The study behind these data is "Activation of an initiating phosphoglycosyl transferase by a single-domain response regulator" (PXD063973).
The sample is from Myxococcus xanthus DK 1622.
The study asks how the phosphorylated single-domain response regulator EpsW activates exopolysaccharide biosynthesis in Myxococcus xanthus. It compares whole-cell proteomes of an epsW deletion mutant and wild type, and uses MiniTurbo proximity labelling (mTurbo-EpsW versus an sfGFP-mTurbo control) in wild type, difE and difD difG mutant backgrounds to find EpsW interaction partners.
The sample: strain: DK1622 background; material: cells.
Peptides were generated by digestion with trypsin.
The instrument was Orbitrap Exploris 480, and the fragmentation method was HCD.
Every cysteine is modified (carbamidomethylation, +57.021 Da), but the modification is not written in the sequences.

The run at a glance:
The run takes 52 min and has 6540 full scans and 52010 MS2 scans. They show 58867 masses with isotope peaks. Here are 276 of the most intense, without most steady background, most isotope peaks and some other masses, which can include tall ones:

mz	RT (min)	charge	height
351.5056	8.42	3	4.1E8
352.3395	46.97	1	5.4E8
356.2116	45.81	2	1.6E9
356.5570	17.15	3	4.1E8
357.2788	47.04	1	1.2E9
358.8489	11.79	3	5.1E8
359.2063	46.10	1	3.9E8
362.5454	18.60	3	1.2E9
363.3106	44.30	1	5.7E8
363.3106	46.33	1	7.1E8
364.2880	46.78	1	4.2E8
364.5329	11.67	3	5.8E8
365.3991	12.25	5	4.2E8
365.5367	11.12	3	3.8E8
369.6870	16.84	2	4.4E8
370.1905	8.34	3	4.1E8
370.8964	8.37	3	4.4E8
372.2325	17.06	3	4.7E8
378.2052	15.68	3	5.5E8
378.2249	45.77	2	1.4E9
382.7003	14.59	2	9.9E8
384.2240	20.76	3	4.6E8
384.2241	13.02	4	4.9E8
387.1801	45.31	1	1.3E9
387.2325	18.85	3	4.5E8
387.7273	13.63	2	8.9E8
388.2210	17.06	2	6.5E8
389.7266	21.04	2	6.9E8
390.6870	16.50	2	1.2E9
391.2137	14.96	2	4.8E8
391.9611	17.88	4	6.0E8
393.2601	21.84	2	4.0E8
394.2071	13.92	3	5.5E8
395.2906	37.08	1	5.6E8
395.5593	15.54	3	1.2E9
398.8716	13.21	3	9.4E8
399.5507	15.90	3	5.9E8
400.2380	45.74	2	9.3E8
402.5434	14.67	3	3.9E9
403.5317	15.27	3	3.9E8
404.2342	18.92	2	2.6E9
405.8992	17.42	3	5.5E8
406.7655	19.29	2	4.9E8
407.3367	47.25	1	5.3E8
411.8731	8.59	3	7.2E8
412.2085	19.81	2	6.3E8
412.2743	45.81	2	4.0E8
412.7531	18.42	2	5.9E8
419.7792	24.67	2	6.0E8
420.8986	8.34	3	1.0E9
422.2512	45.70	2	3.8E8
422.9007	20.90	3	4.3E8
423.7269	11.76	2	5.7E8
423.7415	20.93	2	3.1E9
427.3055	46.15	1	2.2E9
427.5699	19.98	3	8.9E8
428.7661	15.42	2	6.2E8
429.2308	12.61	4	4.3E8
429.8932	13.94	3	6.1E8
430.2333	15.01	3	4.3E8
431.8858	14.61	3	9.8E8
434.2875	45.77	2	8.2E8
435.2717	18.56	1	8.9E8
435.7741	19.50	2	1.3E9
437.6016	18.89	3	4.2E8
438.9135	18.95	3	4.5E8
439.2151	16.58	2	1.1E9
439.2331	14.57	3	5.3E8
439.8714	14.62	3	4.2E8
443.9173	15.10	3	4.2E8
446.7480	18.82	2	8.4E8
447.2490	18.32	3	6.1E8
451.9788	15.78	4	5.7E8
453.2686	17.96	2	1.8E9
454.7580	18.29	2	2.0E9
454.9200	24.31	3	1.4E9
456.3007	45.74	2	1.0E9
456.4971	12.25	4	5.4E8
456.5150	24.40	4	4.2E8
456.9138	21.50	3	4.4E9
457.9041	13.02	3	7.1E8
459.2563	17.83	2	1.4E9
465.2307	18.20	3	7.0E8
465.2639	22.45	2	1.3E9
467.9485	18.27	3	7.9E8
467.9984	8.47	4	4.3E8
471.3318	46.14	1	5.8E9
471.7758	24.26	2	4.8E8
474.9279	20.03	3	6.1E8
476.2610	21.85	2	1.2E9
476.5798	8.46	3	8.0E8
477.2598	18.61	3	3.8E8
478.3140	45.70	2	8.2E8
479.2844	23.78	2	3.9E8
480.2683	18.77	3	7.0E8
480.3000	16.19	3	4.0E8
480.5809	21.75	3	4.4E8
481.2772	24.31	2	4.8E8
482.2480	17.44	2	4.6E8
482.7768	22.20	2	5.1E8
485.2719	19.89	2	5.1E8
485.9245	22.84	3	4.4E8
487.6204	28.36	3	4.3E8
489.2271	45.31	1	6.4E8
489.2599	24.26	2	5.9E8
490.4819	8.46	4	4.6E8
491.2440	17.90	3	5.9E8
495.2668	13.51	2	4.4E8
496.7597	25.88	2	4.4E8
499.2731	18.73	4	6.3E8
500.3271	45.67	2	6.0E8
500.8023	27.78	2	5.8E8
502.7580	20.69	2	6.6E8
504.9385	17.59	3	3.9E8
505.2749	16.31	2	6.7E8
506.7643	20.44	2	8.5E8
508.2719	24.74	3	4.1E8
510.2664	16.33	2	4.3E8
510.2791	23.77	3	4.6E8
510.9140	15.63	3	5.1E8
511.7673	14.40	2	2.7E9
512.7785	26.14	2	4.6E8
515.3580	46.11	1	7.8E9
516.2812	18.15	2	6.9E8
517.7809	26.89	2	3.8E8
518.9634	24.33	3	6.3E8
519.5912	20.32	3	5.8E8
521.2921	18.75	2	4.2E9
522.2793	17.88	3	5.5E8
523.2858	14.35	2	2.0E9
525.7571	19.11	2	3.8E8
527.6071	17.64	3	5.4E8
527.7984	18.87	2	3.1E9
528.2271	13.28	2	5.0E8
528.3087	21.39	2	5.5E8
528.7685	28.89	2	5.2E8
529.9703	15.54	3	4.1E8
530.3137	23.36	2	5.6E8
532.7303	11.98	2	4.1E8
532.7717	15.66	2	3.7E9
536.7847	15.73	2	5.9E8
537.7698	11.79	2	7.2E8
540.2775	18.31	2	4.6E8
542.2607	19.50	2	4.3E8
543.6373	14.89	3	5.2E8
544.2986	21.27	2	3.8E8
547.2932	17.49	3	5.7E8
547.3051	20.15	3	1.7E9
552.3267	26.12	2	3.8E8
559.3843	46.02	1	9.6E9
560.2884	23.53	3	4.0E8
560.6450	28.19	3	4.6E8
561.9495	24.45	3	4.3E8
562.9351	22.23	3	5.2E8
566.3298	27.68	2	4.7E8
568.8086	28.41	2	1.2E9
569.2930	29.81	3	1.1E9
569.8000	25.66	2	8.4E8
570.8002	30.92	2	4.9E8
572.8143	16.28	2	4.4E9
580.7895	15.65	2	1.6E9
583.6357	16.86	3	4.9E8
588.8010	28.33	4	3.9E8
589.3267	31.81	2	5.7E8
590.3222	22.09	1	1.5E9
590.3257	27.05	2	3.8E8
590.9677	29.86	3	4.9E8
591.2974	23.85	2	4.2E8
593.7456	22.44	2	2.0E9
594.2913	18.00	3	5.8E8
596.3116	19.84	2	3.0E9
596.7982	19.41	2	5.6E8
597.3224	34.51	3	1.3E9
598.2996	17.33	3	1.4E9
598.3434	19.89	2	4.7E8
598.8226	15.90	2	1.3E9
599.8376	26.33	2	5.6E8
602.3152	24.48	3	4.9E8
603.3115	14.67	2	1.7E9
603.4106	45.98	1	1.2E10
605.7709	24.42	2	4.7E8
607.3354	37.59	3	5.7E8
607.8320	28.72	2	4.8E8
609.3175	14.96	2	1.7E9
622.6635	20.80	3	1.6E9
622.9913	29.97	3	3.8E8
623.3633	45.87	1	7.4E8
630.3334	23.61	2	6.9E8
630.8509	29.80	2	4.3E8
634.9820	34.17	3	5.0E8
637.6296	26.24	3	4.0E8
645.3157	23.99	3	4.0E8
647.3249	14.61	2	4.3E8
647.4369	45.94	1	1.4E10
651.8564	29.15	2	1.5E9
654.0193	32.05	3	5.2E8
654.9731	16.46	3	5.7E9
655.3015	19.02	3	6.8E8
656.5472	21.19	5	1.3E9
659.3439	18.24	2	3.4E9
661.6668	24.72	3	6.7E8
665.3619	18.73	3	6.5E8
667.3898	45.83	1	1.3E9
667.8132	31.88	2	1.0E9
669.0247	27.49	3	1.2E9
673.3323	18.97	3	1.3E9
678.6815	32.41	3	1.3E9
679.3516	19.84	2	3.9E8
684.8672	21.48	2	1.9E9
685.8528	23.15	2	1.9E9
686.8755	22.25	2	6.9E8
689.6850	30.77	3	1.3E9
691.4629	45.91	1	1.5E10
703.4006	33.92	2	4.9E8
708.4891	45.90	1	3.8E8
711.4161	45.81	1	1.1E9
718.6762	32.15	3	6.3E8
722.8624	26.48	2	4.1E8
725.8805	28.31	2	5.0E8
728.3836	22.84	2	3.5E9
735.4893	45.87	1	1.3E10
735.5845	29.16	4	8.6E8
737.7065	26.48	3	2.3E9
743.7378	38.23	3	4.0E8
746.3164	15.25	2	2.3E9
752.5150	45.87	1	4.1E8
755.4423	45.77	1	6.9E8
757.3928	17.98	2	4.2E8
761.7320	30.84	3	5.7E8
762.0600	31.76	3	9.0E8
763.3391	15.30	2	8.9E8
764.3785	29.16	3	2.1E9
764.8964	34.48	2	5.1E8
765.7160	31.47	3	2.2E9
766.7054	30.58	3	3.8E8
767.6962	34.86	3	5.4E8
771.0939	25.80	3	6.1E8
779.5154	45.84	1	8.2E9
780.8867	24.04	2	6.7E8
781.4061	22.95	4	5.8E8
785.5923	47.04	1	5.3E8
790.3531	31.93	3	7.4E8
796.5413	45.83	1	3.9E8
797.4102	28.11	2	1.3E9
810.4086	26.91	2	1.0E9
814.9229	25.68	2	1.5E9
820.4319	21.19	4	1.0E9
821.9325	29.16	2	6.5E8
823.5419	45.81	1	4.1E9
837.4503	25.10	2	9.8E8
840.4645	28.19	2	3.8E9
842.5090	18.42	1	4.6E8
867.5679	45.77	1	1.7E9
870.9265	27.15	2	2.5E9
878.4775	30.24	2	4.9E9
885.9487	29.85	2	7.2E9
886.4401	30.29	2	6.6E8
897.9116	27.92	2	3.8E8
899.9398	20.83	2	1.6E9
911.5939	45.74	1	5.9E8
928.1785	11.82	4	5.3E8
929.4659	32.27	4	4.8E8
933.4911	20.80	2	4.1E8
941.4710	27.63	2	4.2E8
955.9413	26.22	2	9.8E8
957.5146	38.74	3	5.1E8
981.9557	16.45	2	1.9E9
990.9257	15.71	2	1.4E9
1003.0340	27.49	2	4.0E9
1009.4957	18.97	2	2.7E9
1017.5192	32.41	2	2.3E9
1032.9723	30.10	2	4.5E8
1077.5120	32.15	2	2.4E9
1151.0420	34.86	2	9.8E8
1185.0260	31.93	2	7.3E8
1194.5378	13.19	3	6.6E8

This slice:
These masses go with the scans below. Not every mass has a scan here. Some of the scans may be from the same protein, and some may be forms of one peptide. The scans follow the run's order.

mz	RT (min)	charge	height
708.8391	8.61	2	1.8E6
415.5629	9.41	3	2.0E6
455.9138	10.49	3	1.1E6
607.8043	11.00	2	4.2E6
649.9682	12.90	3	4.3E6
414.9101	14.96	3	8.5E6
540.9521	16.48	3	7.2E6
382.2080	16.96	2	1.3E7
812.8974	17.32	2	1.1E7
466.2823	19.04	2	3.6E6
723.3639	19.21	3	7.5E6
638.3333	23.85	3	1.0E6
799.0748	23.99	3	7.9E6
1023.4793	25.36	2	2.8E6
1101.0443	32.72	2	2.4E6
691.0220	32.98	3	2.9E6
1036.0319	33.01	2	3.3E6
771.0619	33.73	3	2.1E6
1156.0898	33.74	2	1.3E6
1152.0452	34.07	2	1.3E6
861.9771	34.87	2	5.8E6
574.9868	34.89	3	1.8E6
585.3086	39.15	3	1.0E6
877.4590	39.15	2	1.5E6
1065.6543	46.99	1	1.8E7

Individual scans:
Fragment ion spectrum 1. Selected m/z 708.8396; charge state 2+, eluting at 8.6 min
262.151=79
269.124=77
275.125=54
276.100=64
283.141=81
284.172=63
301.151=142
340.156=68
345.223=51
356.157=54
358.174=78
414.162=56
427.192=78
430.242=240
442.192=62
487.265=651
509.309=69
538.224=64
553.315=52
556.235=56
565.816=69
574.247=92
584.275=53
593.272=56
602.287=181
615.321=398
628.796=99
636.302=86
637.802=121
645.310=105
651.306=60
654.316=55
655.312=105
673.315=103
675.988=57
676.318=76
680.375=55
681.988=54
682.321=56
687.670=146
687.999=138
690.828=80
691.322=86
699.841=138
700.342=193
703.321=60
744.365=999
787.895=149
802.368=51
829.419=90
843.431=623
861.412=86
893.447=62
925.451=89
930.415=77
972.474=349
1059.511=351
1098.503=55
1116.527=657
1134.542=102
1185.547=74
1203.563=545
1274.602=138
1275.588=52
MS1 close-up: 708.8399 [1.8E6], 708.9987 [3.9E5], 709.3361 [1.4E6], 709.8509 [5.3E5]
Best match: AAASGSEVEQGPASR
Reliability: 0.99
Ion assignments:
- 262.15: y2
- 283.14: b4-H2O
- 301.15: b4
- 358.17: b5
- 427.19: b6-H2O
- 430.24: y4
- 487.27: y5
- 556.24: b7-H2O
- 574.25: b7
- 593.27: y12-H2O²⁺
- 602.29: y12²⁺
- 615.32: y6
- 628.80: y13-H2O²⁺
- 637.80: y13²⁺
- 655.31: b8-H2O
- 673.32: b8
- 699.84: precursor-H2O²⁺
- 700.34: precursor-H2O²⁺ 13C
- 744.37: y7
- 802.37: b9
- 843.43: y8
- 930.42: b10
- 972.47: y9
- 1059.51: y10
- 1116.53: y11
- 1185.55: y12-H2O
- 1203.56: y12
- 1274.60: y13

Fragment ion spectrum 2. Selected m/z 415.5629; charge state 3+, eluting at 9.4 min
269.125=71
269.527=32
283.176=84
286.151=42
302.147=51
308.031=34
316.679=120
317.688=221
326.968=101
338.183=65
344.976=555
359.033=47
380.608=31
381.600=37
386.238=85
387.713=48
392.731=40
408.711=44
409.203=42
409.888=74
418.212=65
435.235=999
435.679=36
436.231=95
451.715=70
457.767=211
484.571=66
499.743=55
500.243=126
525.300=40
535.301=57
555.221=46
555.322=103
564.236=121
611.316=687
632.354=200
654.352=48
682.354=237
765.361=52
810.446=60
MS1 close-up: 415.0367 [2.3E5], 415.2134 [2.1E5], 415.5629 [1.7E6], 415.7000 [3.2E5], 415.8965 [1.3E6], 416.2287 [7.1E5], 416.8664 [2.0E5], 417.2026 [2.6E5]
Best match: ERPLDAKPYR
Reliability: 0.99
Ion assignments:
- 269.13: b2-NH3
- 286.15: b2
- 317.69: y5²⁺
- 338.18: y2
- 409.89: precursor-NH3³⁺
- 418.21: y3-NH3
- 435.24: y3
- 525.30: internal PLDAK
- 611.32: b5
- 682.35: b6
- 810.45: b7

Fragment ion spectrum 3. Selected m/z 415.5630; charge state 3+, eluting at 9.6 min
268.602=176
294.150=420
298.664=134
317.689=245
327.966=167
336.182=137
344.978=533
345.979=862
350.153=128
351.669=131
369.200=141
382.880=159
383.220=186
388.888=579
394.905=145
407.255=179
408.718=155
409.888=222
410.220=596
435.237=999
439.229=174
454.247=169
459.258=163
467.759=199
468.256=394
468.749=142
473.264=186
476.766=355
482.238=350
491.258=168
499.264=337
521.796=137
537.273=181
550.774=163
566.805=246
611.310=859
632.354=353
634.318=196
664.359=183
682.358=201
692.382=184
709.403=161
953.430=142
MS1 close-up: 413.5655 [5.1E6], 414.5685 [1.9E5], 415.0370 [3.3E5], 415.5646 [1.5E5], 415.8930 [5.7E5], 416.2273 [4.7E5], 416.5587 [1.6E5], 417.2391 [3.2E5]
Same precursor as scan 2 and at about the same time. Recurring here: scan 2's b5, b6, y3 and y5²⁺.
Best match: ERPLDAKPYR
Reliability: 0.90
Ion assignments:
- 317.69: y5²⁺
- 409.89: precursor-NH3³⁺
- 435.24: y3
- 454.25: b8²⁺
- 611.31: b5
- 682.36: b6

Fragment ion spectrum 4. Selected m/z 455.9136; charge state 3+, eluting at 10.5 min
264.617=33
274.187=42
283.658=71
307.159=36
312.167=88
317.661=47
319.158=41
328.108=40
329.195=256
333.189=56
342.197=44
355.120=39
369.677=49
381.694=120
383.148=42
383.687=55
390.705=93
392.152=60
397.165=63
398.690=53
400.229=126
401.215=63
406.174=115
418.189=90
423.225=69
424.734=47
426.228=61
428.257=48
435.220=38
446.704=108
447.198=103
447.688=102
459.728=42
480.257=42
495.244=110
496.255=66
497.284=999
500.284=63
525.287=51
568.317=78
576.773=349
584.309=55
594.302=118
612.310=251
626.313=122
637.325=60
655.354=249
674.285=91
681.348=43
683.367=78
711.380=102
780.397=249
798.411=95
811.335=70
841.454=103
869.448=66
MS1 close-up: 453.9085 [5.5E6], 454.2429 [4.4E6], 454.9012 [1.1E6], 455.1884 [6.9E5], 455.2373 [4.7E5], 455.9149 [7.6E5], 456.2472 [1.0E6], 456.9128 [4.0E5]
Best match: ARPEGTVSAPAPGR
Reliability: 0.90
Ion assignments:
- 312.17: y3-NH3
- 329.20: y3
- 390.71: b8-H2O²⁺
- 400.23: y4
- 426.23: b9-H2O²⁺
- 480.26: y5-NH3
- 497.28: y5
- 568.32: y6
- 594.30: b6-H2O
- 612.31: b6
- 655.35: y7
- 683.37: precursor²⁺
- 711.38: b7
- 780.40: b8-H2O
- 798.41: b8
- 841.45: a9
- 869.45: b9

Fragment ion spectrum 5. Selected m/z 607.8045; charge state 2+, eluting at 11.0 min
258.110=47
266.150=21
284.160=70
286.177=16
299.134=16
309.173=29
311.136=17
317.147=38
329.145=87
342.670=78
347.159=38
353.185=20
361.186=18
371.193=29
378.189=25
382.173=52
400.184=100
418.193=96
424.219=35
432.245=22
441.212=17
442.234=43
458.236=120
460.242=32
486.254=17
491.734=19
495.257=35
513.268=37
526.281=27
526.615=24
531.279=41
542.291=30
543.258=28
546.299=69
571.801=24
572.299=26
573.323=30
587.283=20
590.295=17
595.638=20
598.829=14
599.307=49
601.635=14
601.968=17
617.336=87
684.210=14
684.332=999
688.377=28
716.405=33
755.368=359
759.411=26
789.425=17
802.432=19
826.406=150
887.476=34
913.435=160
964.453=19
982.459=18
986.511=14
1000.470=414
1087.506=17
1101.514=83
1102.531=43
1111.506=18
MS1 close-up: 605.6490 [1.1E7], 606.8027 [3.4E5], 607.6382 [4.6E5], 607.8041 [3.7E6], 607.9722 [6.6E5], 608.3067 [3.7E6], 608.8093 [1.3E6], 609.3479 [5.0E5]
Best match: ITSSAAPEPDAR
Reliability: 0.99
Ion assignments:
- 284.16: b3-H2O
- 317.15: internal SSAA
- 342.67: y6²⁺
- 347.16: internal TSSA
- 361.19: y3
- 371.19: b4-H2O
- 378.19: y7²⁺
- 432.25: a5
- 441.21: y4-NH3
- 442.23: b5-H2O
- 458.24: y4
- 460.24: b5
- 491.73: y10-H2O²⁺
- 513.27: b6-H2O
- 531.28: b6
- 587.28: y5
- 684.33: y6
- 755.37: y7
- 826.41: y8
- 913.44: y9
- 982.46: y10-H2O
- 1000.47: y10
- 1101.51: y11

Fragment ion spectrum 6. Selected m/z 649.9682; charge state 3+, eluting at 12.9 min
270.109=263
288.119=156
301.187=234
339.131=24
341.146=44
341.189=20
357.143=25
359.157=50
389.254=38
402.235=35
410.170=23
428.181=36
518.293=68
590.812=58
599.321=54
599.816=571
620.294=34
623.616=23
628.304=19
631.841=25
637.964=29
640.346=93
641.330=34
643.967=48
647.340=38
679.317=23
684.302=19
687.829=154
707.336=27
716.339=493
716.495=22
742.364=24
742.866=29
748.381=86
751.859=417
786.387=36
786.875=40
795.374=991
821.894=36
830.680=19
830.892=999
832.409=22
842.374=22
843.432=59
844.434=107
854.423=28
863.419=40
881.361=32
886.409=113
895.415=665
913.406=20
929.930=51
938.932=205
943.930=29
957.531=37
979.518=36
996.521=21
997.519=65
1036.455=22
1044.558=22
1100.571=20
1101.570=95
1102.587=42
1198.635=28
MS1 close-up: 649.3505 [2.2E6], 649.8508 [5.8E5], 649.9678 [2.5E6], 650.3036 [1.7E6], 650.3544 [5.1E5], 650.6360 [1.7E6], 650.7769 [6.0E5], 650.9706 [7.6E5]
Best match: ASEASAGPREEDTEELTR
Reliability: 0.99
Ion assignments:
- 270.11: b3-H2O
- 288.12: b3
- 341.15: b4-H2O
- 359.16: b4
- 389.25: y3
- 428.18: b5-H2O
- 518.29: y4
- 643.97: precursor-H2O³⁺
- 647.34: y5
- 679.32: y11-NH3²⁺
- 687.83: y11²⁺
- 707.34: y12-H2O²⁺
- 716.34: y12²⁺
- 748.38: y6
- 751.86: y13²⁺
- 795.37: y14²⁺
- 821.89: y15-H2O²⁺
- 830.89: y15²⁺
- 863.42: y7
- 886.41: y16-H2O²⁺
- 895.42: y16²⁺
- 929.93: y17-H2O²⁺
- 938.93: y17²⁺

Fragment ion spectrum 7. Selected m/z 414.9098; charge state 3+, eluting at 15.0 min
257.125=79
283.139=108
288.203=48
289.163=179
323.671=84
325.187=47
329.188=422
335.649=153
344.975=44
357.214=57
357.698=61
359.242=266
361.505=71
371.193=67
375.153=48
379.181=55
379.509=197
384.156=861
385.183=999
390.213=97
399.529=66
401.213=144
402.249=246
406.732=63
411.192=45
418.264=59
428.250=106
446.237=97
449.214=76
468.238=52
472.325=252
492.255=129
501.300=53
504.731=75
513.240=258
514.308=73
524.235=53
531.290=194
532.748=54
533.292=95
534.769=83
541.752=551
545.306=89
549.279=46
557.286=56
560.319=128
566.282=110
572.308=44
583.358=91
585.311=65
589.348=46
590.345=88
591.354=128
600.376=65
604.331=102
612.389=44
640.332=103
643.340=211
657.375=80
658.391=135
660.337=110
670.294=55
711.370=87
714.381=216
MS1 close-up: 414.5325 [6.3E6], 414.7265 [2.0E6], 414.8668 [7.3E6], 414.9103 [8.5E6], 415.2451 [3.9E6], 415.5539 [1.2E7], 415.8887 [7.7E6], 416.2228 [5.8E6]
Best match: SQKVEAQLIAR
Reliability: 0.90
Ion assignments:
- 359.24: y3
- 472.33: y4
- 514.31: y9²⁺
- 572.31: b5
- 583.36: y5-NH3
- 600.38: y5
- 643.34: b6

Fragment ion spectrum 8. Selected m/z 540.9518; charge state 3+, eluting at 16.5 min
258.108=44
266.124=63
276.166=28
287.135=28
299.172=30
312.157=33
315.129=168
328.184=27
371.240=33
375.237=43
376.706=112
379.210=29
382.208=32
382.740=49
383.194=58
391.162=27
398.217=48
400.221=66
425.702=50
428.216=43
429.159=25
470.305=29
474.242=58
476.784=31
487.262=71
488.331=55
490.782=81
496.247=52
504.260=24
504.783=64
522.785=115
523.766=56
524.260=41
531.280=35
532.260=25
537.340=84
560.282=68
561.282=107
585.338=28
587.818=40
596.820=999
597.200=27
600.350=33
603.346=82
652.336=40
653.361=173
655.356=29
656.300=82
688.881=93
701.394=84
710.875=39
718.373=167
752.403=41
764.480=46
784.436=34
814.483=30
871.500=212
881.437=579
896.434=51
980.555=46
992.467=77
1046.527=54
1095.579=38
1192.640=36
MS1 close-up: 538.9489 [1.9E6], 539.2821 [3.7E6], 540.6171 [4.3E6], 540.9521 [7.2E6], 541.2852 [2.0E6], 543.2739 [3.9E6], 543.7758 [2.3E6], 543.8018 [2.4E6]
Best match: GGEALPDTDARPPPVK as its M+1 isotope
Reliability: 0.90
Ion assignments:
- 258.11: internal GEA
- 287.14: a4
- 315.13: b4
- 382.74: y7²⁺
- 400.22: a5
- 428.22: b5
- 429.16: internal PDTD
- 490.78: y9²⁺
- 537.34: y5
- 587.82: y11-H2O²⁺
- 596.82: y11²⁺
- 653.36: y12²⁺
- 656.30: internal PDTDAR
- 688.88: y13²⁺
- 764.48: y7
- 980.56: y9
- 1095.58: y10
- 1192.64: y11

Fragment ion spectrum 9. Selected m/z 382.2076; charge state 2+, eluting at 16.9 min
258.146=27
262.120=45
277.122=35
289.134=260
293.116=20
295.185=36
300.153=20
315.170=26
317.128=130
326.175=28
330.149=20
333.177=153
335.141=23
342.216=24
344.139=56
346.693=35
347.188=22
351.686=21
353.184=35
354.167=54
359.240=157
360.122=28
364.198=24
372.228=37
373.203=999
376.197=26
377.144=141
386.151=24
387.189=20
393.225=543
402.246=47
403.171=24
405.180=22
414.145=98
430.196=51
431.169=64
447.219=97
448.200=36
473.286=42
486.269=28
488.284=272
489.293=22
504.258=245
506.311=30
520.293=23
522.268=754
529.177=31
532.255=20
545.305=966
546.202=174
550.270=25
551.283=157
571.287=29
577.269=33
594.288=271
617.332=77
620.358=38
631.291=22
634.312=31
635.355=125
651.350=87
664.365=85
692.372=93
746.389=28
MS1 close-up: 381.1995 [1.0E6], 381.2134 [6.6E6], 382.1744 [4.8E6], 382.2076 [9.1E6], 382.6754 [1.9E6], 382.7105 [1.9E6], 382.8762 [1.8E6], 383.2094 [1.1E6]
Best match: AFGELAR
Reliability: 0.40
Other contenders: AGLEFAR (confidence 0.10)
Ion assignments (first sequence):
- 342.22: y3-NH3
- 346.69: y6²⁺
- 359.24: y3
- 373.20: precursor-H2O²⁺
- 405.18: b4
- 488.28: y4
- 545.31: y5
- 571.29: b6-H2O
- 692.37: y6

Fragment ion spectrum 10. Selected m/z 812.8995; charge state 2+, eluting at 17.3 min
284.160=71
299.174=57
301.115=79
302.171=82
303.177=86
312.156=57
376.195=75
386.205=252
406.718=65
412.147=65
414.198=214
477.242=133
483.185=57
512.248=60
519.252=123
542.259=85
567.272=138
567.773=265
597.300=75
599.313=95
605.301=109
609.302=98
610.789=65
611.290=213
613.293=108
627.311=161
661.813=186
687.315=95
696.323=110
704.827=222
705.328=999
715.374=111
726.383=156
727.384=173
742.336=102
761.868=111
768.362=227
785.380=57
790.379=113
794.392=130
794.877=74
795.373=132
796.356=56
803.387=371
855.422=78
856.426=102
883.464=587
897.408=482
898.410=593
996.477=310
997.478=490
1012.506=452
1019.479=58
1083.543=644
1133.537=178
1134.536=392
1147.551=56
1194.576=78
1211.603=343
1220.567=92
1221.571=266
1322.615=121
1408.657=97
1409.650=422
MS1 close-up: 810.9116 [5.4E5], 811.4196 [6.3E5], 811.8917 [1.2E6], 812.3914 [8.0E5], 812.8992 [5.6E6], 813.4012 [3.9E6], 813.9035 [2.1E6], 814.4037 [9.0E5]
Best match: GADGLQAEAPPVSEQR
Reliability: 0.99
Ion assignments:
- 284.16: internal PVS
- 299.17: internal GLQ
- 301.12: b4
- 303.18: y2
- 386.21: a5
- 414.20: b5
- 519.25: y4
- 542.26: b6
- 597.30: y11-H2O²⁺
- 613.29: b7
- 715.37: y6
- 742.34: b8
- 883.46: y8
- 1012.51: y9
- 1083.54: y10
- 1194.58: y11-NH3
- 1211.60: y11
- 1322.62: b14

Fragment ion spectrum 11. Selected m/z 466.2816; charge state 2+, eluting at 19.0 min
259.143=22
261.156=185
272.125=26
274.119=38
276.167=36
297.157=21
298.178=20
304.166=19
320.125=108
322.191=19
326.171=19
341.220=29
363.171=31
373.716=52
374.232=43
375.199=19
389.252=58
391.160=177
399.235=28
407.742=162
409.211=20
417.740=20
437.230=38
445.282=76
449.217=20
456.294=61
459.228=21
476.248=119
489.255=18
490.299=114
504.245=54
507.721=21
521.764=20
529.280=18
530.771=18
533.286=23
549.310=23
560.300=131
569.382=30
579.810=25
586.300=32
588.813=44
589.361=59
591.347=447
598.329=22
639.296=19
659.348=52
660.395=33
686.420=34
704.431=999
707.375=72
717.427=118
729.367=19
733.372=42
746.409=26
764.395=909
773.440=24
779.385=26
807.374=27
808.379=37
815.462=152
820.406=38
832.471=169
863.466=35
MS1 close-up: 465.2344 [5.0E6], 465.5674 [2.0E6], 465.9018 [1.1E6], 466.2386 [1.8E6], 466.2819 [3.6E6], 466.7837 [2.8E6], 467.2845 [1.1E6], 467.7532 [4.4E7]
Best match: VQLTTLTR
Reliability: 0.99
Ion assignments:
- 259.14: y2-NH3
- 276.17: y2
- 341.22: b3
- 389.25: y3
- 407.74: y7-H2O²⁺
- 490.30: y4
- 591.35: y5
- 686.42: y6-H2O
- 704.43: y6
- 815.46: y7-NH3

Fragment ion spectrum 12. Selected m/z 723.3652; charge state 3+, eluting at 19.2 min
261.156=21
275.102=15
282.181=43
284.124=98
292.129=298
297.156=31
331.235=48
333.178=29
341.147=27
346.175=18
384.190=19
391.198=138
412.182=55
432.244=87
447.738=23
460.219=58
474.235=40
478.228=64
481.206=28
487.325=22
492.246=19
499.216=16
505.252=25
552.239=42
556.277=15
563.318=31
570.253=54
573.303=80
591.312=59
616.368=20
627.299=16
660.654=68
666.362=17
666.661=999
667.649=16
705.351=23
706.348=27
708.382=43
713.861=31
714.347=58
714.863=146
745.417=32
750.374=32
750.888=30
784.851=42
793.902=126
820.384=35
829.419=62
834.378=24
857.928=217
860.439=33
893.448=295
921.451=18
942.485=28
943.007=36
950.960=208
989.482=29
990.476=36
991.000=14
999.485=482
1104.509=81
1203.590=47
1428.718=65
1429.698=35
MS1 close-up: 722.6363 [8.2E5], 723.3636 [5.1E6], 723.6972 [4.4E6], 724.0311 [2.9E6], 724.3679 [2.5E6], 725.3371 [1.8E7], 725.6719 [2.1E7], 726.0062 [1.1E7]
Best match: AVPDAGASAPKVDEDEEGVLAK
Reliability: 0.99
Ion assignments:
- 284.12: internal PDA
- 331.24: y3
- 341.15: internal PDAG
- 412.18: internal PDAGA
- 487.33: y5
- 499.22: internal PDAGAS
- 616.37: y6
- 666.66: y20³⁺
- 706.35: y13-NH3²⁺
- 714.86: y13²⁺
- 745.42: y7
- 793.90: y15²⁺
- 829.42: y16²⁺
- 857.93: y17²⁺
- 860.44: y8
- 893.45: y18²⁺
- 950.96: y19²⁺
- 989.48: y9
- 990.48: y20-H2O²⁺
- 999.49: y20²⁺
- 1104.51: y10
- 1203.59: y11
- 1428.72: y13

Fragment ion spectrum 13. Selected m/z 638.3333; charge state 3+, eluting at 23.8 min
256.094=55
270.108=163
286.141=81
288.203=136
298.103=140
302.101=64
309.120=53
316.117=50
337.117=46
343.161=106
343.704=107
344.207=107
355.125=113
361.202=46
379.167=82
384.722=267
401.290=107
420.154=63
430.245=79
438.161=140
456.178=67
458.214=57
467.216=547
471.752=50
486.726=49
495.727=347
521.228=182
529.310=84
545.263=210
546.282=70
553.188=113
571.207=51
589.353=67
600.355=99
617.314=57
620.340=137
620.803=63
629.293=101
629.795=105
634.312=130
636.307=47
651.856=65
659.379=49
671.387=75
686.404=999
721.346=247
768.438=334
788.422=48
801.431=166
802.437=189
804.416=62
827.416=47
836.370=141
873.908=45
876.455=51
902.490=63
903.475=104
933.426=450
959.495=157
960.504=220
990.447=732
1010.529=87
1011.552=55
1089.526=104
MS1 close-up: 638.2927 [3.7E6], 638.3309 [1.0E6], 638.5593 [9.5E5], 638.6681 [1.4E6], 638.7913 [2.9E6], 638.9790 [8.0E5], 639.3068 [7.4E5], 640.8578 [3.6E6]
Best match: SSVSQFPAVGGGAPAAVSPAR
Reliability: 0.90
Ion assignments:
- 343.16: b4-H2O
- 384.72: y8²⁺
- 430.25: y4
- 529.31: y5
- 600.36: y6
- 636.31: b6
- 671.39: y7
- 768.44: y8
- 903.48: b9
- 1010.53: y12
Probable second peptide in the scan: GEVGPDSLCWR/2 at m/z 638.29, with b3 286.14, y2 361.20, y3 521.23, y4 634.31, y5 721.35, y7 933.43, y8 990.45, y9 1089.53

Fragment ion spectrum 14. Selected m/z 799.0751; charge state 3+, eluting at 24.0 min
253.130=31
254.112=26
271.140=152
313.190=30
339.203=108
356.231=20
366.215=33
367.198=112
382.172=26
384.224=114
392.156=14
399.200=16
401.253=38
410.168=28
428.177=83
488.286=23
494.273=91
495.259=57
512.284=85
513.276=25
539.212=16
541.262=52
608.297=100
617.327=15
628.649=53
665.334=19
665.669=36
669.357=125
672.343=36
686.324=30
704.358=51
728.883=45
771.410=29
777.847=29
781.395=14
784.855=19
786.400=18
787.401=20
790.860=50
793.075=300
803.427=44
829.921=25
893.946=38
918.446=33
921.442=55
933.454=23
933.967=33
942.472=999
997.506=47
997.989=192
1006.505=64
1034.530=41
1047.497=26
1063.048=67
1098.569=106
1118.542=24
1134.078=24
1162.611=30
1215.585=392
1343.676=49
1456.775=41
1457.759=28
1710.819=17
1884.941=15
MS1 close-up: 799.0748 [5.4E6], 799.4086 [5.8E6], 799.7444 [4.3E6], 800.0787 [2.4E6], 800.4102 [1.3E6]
Best match: QAALQPGASDIKPAEDVSEVVDR
Reliability: 0.99
Ion assignments:
- 253.13: b3-H2O
- 254.11: b3-NH3
- 271.14: b3
- 313.19: internal ALQ
- 339.20: internal LQP
- 356.23: a4
- 366.22: b4-H2O
- 367.20: b4-NH3
- 384.22: b4
- 428.18: internal PGASD
- 488.29: y4
- 494.27: b5-H2O
- 495.26: b5-NH3
- 512.28: b5
- 541.26: internal PGASDI
- 608.30: y11²⁺
- 617.33: y5
- 672.34: y12²⁺
- 704.36: y6
- 728.88: y13²⁺
- 786.40: y14²⁺
- 793.08: precursor-H2O³⁺
- 803.43: y7
- 829.92: y15²⁺
- 893.95: y17²⁺
- 918.45: y8
- 921.44: b10-H2O
- 933.45: y18-H2O²⁺
- 933.97: y18-NH3²⁺
- 942.47: y18²⁺
- 997.51: y19-H2O²⁺
- 997.99: y19-NH3²⁺
- 1006.51: y19²⁺
- 1034.53: b11-H2O
- 1047.50: y9
- 1063.05: y20²⁺
- 1098.57: y21²⁺
- 1118.54: y10
- 1134.08: y22²⁺
- 1162.61: b12-H2O
- 1215.59: y11
- 1343.68: y12
- 1456.78: y13

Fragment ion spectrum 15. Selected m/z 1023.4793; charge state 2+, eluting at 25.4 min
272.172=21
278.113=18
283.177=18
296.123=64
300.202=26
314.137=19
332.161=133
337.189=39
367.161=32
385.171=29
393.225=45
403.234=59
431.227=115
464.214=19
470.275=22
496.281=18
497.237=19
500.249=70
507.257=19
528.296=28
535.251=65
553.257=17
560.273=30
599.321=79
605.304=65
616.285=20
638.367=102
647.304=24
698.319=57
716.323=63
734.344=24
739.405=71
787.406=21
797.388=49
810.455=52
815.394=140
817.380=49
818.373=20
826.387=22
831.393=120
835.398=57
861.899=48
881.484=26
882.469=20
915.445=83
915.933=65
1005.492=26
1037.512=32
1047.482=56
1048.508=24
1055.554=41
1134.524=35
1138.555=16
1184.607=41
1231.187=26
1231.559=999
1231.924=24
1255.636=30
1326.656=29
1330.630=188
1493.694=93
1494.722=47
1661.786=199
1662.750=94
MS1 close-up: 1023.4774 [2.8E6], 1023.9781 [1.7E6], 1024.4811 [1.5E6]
Best match: ESPAPAYVPSPDTEPDAFR
Reliability: 0.99
Ion assignments:
- 296.12: b3-H2O
- 314.14: b3
- 332.16: internal PAY
- 337.19: internal PAPA
- 367.16: b4-H2O
- 385.17: b4
- 393.23: y3
- 431.23: internal PAYV
- 464.21: b5-H2O
- 500.25: internal PAPAY
- 535.25: b6-H2O
- 553.26: b6
- 599.32: internal PAPAYV
- 605.30: y5
- 616.29: y11²⁺
- 698.32: b7-H2O
- 716.32: b7
- 734.34: y6
- 797.39: b8-H2O
- 815.39: b8
- 817.38: y7-H2O
- 818.37: y7-NH3
- 831.39: y15²⁺
- 835.40: y7
- 915.45: y17²⁺
- 1047.48: y9
- 1134.52: y10
- 1231.56: y11
- 1330.63: y12
- 1493.69: y13
- 1661.79: y15

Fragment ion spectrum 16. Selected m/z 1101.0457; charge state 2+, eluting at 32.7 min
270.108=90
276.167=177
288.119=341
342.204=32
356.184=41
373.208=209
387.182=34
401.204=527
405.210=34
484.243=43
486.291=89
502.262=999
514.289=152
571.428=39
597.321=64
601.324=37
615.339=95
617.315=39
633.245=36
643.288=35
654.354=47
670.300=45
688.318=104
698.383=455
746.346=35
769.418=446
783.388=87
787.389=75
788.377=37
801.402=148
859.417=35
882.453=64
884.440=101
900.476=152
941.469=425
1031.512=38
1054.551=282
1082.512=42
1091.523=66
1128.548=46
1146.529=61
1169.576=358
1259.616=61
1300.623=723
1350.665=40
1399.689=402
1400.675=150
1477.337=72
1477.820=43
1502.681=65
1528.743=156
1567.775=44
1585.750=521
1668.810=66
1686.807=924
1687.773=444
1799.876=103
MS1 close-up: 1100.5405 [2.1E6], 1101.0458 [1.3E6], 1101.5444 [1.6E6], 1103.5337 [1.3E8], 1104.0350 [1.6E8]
Best match: ATDLITGEVMDLGDAPVPETR as its M+1 isotope
Reliability: 0.99
Ion assignments:
- 270.11: b3-H2O
- 276.17: y2
- 288.12: b3
- 342.20: internal DLI
- 373.21: a4
- 401.20: b4
- 405.21: y3
- 484.24: y4-H2O
- 486.29: a5
- 502.26: y4
- 514.29: b5
- 597.32: b6-H2O
- 601.32: y5
- 615.34: b6
- 654.35: b7-H2O
- 698.38: y6
- 769.42: y7
- 783.39: b8-H2O
- 801.40: b8
- 882.45: b9-H2O
- 884.44: y8
- 900.48: b9
- 941.47: y9
- 1031.51: b10
- 1054.55: y10
- 1091.52: precursor-H2O²⁺
- 1146.53: b11
- 1169.58: y11
- 1259.62: b12
- 1300.62: y12
- 1399.69: y13
- 1502.68: b15
- 1528.74: y14
- 1585.75: y15
- 1668.81: y16-H2O
- 1686.81: y16
- 1799.88: y17

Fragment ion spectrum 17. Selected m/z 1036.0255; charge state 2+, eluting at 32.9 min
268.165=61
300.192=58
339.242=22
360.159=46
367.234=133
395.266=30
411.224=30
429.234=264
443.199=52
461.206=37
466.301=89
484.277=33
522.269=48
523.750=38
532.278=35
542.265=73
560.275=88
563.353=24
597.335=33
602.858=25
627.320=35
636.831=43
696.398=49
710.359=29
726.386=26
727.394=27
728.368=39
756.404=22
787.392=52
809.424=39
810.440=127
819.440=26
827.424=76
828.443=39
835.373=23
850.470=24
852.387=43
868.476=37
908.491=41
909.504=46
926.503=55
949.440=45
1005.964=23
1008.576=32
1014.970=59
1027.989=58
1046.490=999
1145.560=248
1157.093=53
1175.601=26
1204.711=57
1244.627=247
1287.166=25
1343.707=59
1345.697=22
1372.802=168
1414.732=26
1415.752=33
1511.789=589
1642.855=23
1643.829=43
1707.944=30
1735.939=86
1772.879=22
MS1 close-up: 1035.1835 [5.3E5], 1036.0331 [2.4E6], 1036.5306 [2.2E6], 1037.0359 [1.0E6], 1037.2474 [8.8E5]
Best match: TVVEMPAVVVPPGASDFEAR
Reliability: 0.99
Ion assignments:
- 268.17: internal PAV
- 300.19: b3
- 360.16: internal VEM
- 367.23: internal PAVV
- 395.27: internal VVVP
- 411.22: b4-H2O
- 429.23: b4
- 466.30: internal PAVVV
- 522.27: y4
- 523.75: y10²⁺
- 532.28: a5
- 542.27: b5-H2O
- 560.28: b5
- 563.35: internal PAVVVP
- 710.36: b7-H2O
- 728.37: b7
- 756.40: y15²⁺
- 809.42: b8-H2O
- 852.39: y8
- 908.49: b9-H2O
- 926.50: b9
- 949.44: y9
- 1046.49: y10
- 1145.56: y11
- 1244.63: y12
- 1343.71: y13
- 1414.73: y14
- 1511.79: y15

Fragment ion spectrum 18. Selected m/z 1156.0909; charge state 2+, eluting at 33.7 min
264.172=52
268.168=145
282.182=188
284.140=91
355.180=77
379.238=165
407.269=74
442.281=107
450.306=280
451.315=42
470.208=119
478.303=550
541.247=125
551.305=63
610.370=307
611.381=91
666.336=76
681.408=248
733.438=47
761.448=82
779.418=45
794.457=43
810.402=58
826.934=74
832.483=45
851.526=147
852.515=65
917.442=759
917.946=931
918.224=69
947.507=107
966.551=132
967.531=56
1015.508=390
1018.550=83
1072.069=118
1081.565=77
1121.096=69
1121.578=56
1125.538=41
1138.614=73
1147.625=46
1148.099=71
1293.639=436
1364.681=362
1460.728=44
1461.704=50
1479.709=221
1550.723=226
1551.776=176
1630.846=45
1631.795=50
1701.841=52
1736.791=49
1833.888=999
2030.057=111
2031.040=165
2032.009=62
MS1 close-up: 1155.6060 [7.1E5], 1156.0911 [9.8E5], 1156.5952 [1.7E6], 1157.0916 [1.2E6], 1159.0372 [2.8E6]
Best match: APLPVPWADAPDDDAVAPAPVAR
Reliability: 0.99
Ion assignments:
- 264.17: b3-H2O
- 268.17: internal VAP
- 282.18: b3
- 284.14: internal PW
- 355.18: internal PWA
- 379.24: b4
- 407.27: internal PLPV
- 442.28: y4
- 470.21: internal PWAD
- 478.30: b5
- 541.25: internal PWADA
- 551.31: internal PVPWA
- 610.37: y6
- 681.41: y7
- 761.45: b7
- 832.48: b8
- 851.53: y9
- 917.44: y18²⁺
- 917.95: y18²⁺ 13C
- 947.51: b9
- 966.55: y10
- 1015.51: y20²⁺
- 1018.55: b10
- 1072.07: y21²⁺
- 1081.57: y11
- 1293.64: y13
- 1364.68: y14
- 1461.70: y15-H2O
- 1479.71: y15
- 1550.72: y16
- 1701.84: b17
- 1736.79: y17
- 1833.89: y18

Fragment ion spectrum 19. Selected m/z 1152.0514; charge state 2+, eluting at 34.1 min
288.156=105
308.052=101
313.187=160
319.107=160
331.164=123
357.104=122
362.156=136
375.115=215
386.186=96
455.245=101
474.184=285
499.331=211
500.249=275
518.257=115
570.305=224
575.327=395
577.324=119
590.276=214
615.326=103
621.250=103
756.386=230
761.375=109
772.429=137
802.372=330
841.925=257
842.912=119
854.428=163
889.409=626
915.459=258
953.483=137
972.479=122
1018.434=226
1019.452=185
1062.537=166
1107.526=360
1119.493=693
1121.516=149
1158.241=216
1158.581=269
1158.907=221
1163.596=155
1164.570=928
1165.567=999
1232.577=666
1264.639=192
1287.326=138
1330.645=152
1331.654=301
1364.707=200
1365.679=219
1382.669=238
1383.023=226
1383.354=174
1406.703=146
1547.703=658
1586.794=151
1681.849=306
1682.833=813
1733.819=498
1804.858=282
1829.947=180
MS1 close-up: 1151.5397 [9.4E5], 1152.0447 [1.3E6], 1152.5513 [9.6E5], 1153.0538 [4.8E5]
Best match: LAQWAWSEVLTESPDSEQAR
Reliability: 0.99
Ion assignments:
- 313.19: b3
- 386.19: internal AQW
- 570.31: b5
- 756.39: b6
- 802.37: y7
- 889.41: y8
- 1018.43: y9
- 1119.49: y10
- 1232.58: y11
- 1331.65: y12
- 1547.70: y14
- 1733.82: y15
- 1804.86: y16

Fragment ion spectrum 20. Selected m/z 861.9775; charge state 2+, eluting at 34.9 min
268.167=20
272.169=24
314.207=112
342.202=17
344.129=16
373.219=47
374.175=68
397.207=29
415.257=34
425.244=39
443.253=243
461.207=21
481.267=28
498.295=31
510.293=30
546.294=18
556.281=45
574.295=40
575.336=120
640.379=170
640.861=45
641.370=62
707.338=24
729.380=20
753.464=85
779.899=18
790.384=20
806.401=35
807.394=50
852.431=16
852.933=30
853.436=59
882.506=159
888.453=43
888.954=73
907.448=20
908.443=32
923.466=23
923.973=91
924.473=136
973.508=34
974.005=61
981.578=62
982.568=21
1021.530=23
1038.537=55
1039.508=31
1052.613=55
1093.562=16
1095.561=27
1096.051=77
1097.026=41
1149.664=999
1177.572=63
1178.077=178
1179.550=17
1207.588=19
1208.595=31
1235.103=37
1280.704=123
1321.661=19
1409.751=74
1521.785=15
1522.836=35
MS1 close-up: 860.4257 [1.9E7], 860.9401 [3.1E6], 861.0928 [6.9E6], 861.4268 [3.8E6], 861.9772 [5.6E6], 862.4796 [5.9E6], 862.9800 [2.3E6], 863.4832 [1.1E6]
Best match: TVLEMPAVELPAVTPR
Reliability: 0.99
Ion assignments:
- 268.17: internal PAV
- 272.17: y2
- 314.21: b3
- 342.20: internal VLE
- 373.22: y3
- 374.18: internal LEM
- 397.21: internal PAVE
- 415.26: a4
- 425.24: b4-H2O
- 443.25: b4
- 510.29: internal PAVEL
- 546.29: a5
- 556.28: b5-H2O
- 574.30: b5
- 575.34: y11²⁺
- 640.38: y6
- 640.86: y12²⁺
- 753.46: y7
- 882.51: y8
- 981.58: y9
- 1052.61: y10
- 1149.66: y11
- 1280.70: y12
- 1409.75: y13
- 1522.84: y14

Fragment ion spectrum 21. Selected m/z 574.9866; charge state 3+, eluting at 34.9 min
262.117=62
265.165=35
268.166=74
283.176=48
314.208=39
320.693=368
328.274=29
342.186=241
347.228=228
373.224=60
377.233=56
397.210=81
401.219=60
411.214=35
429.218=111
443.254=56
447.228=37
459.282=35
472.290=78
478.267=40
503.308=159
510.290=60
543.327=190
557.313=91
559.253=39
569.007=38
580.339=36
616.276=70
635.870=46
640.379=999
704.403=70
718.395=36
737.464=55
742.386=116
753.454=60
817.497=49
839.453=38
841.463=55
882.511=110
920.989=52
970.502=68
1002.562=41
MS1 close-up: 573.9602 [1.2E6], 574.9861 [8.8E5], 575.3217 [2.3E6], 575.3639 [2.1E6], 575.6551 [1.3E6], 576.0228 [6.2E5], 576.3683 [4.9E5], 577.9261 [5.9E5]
The same neutral mass as scan 20, at another charge and at about the same time. Shared peaks include that scan's b3, b4, y3, y6, y7 and y8.
Best match: TVLEMPAVELPAVTPR
Reliability: 0.99
Ion assignments:
- 268.17: internal PAV
- 314.21: b3
- 320.69: y6²⁺
- 373.22: y3
- 377.23: y7²⁺
- 397.21: internal PAVE
- 443.25: b4
- 472.29: y4
- 543.33: y5
- 640.38: y6
- 742.39: b7
- 753.45: y7
- 841.46: b8
- 882.51: y8
- 970.50: b9

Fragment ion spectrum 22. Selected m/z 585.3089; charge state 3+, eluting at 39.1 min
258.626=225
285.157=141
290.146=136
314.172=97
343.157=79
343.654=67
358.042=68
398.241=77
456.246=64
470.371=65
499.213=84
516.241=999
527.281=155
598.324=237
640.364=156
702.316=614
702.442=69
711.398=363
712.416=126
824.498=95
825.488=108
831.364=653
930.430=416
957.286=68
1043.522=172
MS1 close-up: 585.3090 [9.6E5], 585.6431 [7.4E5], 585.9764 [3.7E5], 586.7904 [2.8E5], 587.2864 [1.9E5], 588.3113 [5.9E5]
Best match: AAAALEALLVEWPEDR
Reliability: 0.99
Ion assignments:
- 258.63: y4²⁺
- 285.16: b4
- 290.15: y2
- 314.17: internal ALE
- 343.16: y5-NH3²⁺
- 398.24: b5
- 499.21: y4-NH3
- 516.24: y4
- 527.28: b6
- 598.32: b7
- 702.32: y5
- 711.40: b8
- 824.50: b9
- 831.36: y6
- 930.43: y7
- 1043.52: y8

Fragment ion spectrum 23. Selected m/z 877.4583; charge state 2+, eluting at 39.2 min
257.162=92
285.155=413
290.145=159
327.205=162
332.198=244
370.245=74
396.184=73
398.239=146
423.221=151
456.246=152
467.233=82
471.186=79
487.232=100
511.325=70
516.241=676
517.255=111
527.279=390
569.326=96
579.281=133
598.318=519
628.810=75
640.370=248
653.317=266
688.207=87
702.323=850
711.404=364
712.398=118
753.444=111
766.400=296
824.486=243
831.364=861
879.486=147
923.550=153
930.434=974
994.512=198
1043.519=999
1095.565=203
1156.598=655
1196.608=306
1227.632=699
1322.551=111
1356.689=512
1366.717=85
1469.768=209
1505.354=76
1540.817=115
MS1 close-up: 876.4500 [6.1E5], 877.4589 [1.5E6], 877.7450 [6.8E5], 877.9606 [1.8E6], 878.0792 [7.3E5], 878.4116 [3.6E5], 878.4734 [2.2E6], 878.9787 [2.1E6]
Same neutral mass as scan 22, in a different charge state and at about the same time. Recurring here: that scan's b8, b9, y2, y4, y5, y6, y7 and y8.
Best match: AAAALEALLVEWPEDR
Reliability: 0.99
Ion assignments:
- 257.16: a4
- 285.16: b4
- 290.15: y2
- 327.21: internal AAAL
- 370.25: a5
- 398.24: b5
- 516.24: y4
- 527.28: b6
- 598.32: b7
- 702.32: y5
- 711.40: b8
- 824.49: b9
- 831.36: y6
- 923.55: b10
- 930.43: y7
- 1043.52: y8
- 1156.60: y9
- 1227.63: y10
- 1356.69: y11
- 1469.77: y12
- 1540.82: y13

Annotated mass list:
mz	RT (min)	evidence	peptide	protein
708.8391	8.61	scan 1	AAASGSEVEQGPASR	Tetratricopeptide repeat protein (Q1DCE3)
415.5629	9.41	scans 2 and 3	ERPLDAKPYR	Tetratricopeptide repeat protein (Q1DCE3)
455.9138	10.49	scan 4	ARPEGTVSAPAPGR	Tetratricopeptide repeat protein (Q1DCE3)
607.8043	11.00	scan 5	ITSSAAPEPDAR	Tetratricopeptide repeat protein (Q1DCE3)
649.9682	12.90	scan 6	ASEASAGPREEDTEELTR	Tetratricopeptide repeat protein (Q1DCE3)
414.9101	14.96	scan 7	SQKVEAQLIAR	Tetratricopeptide repeat protein (Q1DCE3)
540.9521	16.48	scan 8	GGEALPDTDARPPPVK as its M+1 isotope	Tetratricopeptide repeat protein (Q1DCE3)
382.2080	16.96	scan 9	AFGELAR (only a guess)	Tetratricopeptide repeat protein (Q1DCE3), if the peptide is right
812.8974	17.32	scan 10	GADGLQAEAPPVSEQR	Tetratricopeptide repeat protein (Q1DCE3)
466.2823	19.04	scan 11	VQLTTLTR	Tetratricopeptide repeat protein (Q1DCE3)
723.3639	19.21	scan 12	AVPDAGASAPKVDEDEEGVLAK	Tetratricopeptide repeat protein (Q1DCE3)
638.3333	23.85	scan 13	SSVSQFPAVGGGAPAAVSPAR	Tetratricopeptide repeat protein (Q1DCE3)
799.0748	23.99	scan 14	QAALQPGASDIKPAEDVSEVVDR	Tetratricopeptide repeat protein (Q1DCE3)
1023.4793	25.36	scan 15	ESPAPAYVPSPDTEPDAFR	Tetratricopeptide repeat protein (Q1DCE3)
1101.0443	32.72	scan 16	ATDLITGEVMDLGDAPVPETR as its M+1 isotope	Tetratricopeptide repeat protein (Q1DCE3)
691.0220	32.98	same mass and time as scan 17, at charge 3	TVVEMPAVVVPPGASDFEAR	Tetratricopeptide repeat protein (Q1DCE3)
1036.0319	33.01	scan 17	TVVEMPAVVVPPGASDFEAR	Tetratricopeptide repeat protein (Q1DCE3)
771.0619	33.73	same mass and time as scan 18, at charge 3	APLPVPWADAPDDDAVAPAPVAR	Tetratricopeptide repeat protein (Q1DCE3)
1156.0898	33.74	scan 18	APLPVPWADAPDDDAVAPAPVAR	Tetratricopeptide repeat protein (Q1DCE3)
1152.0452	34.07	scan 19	LAQWAWSEVLTESPDSEQAR	Tetratricopeptide repeat protein (Q1DCE3)
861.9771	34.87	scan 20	TVLEMPAVELPAVTPR	Tetratricopeptide repeat protein (Q1DCE3)
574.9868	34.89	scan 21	TVLEMPAVELPAVTPR	Tetratricopeptide repeat protein (Q1DCE3)
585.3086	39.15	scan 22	AAAALEALLVEWPEDR	Tetratricopeptide repeat protein (Q1DCE3)
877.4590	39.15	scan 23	AAAALEALLVEWPEDR	Tetratricopeptide repeat protein (Q1DCE3)
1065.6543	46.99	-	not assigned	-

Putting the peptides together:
- Scans 1, 2, 3, 4, 5, 6, 7, 8, 10, 11, 12, 13, 14, 15, 16, 17, 18, 19, 20, 21, 22 and 23: 19 peptides of Tetratricopeptide repeat protein (MXAN_1423, Q1DCE3). These scans cover residues 20-42, 127-142, 159-180, 232-268, 290-305, 314-329, 339-358, 387-409, 462-473, 502-530, 715-742, 1075-1089, 1100-1120, 1140-1153, 1177-1195 and 1199-1208 of its 1491 residues. Scan 9 may belong here too.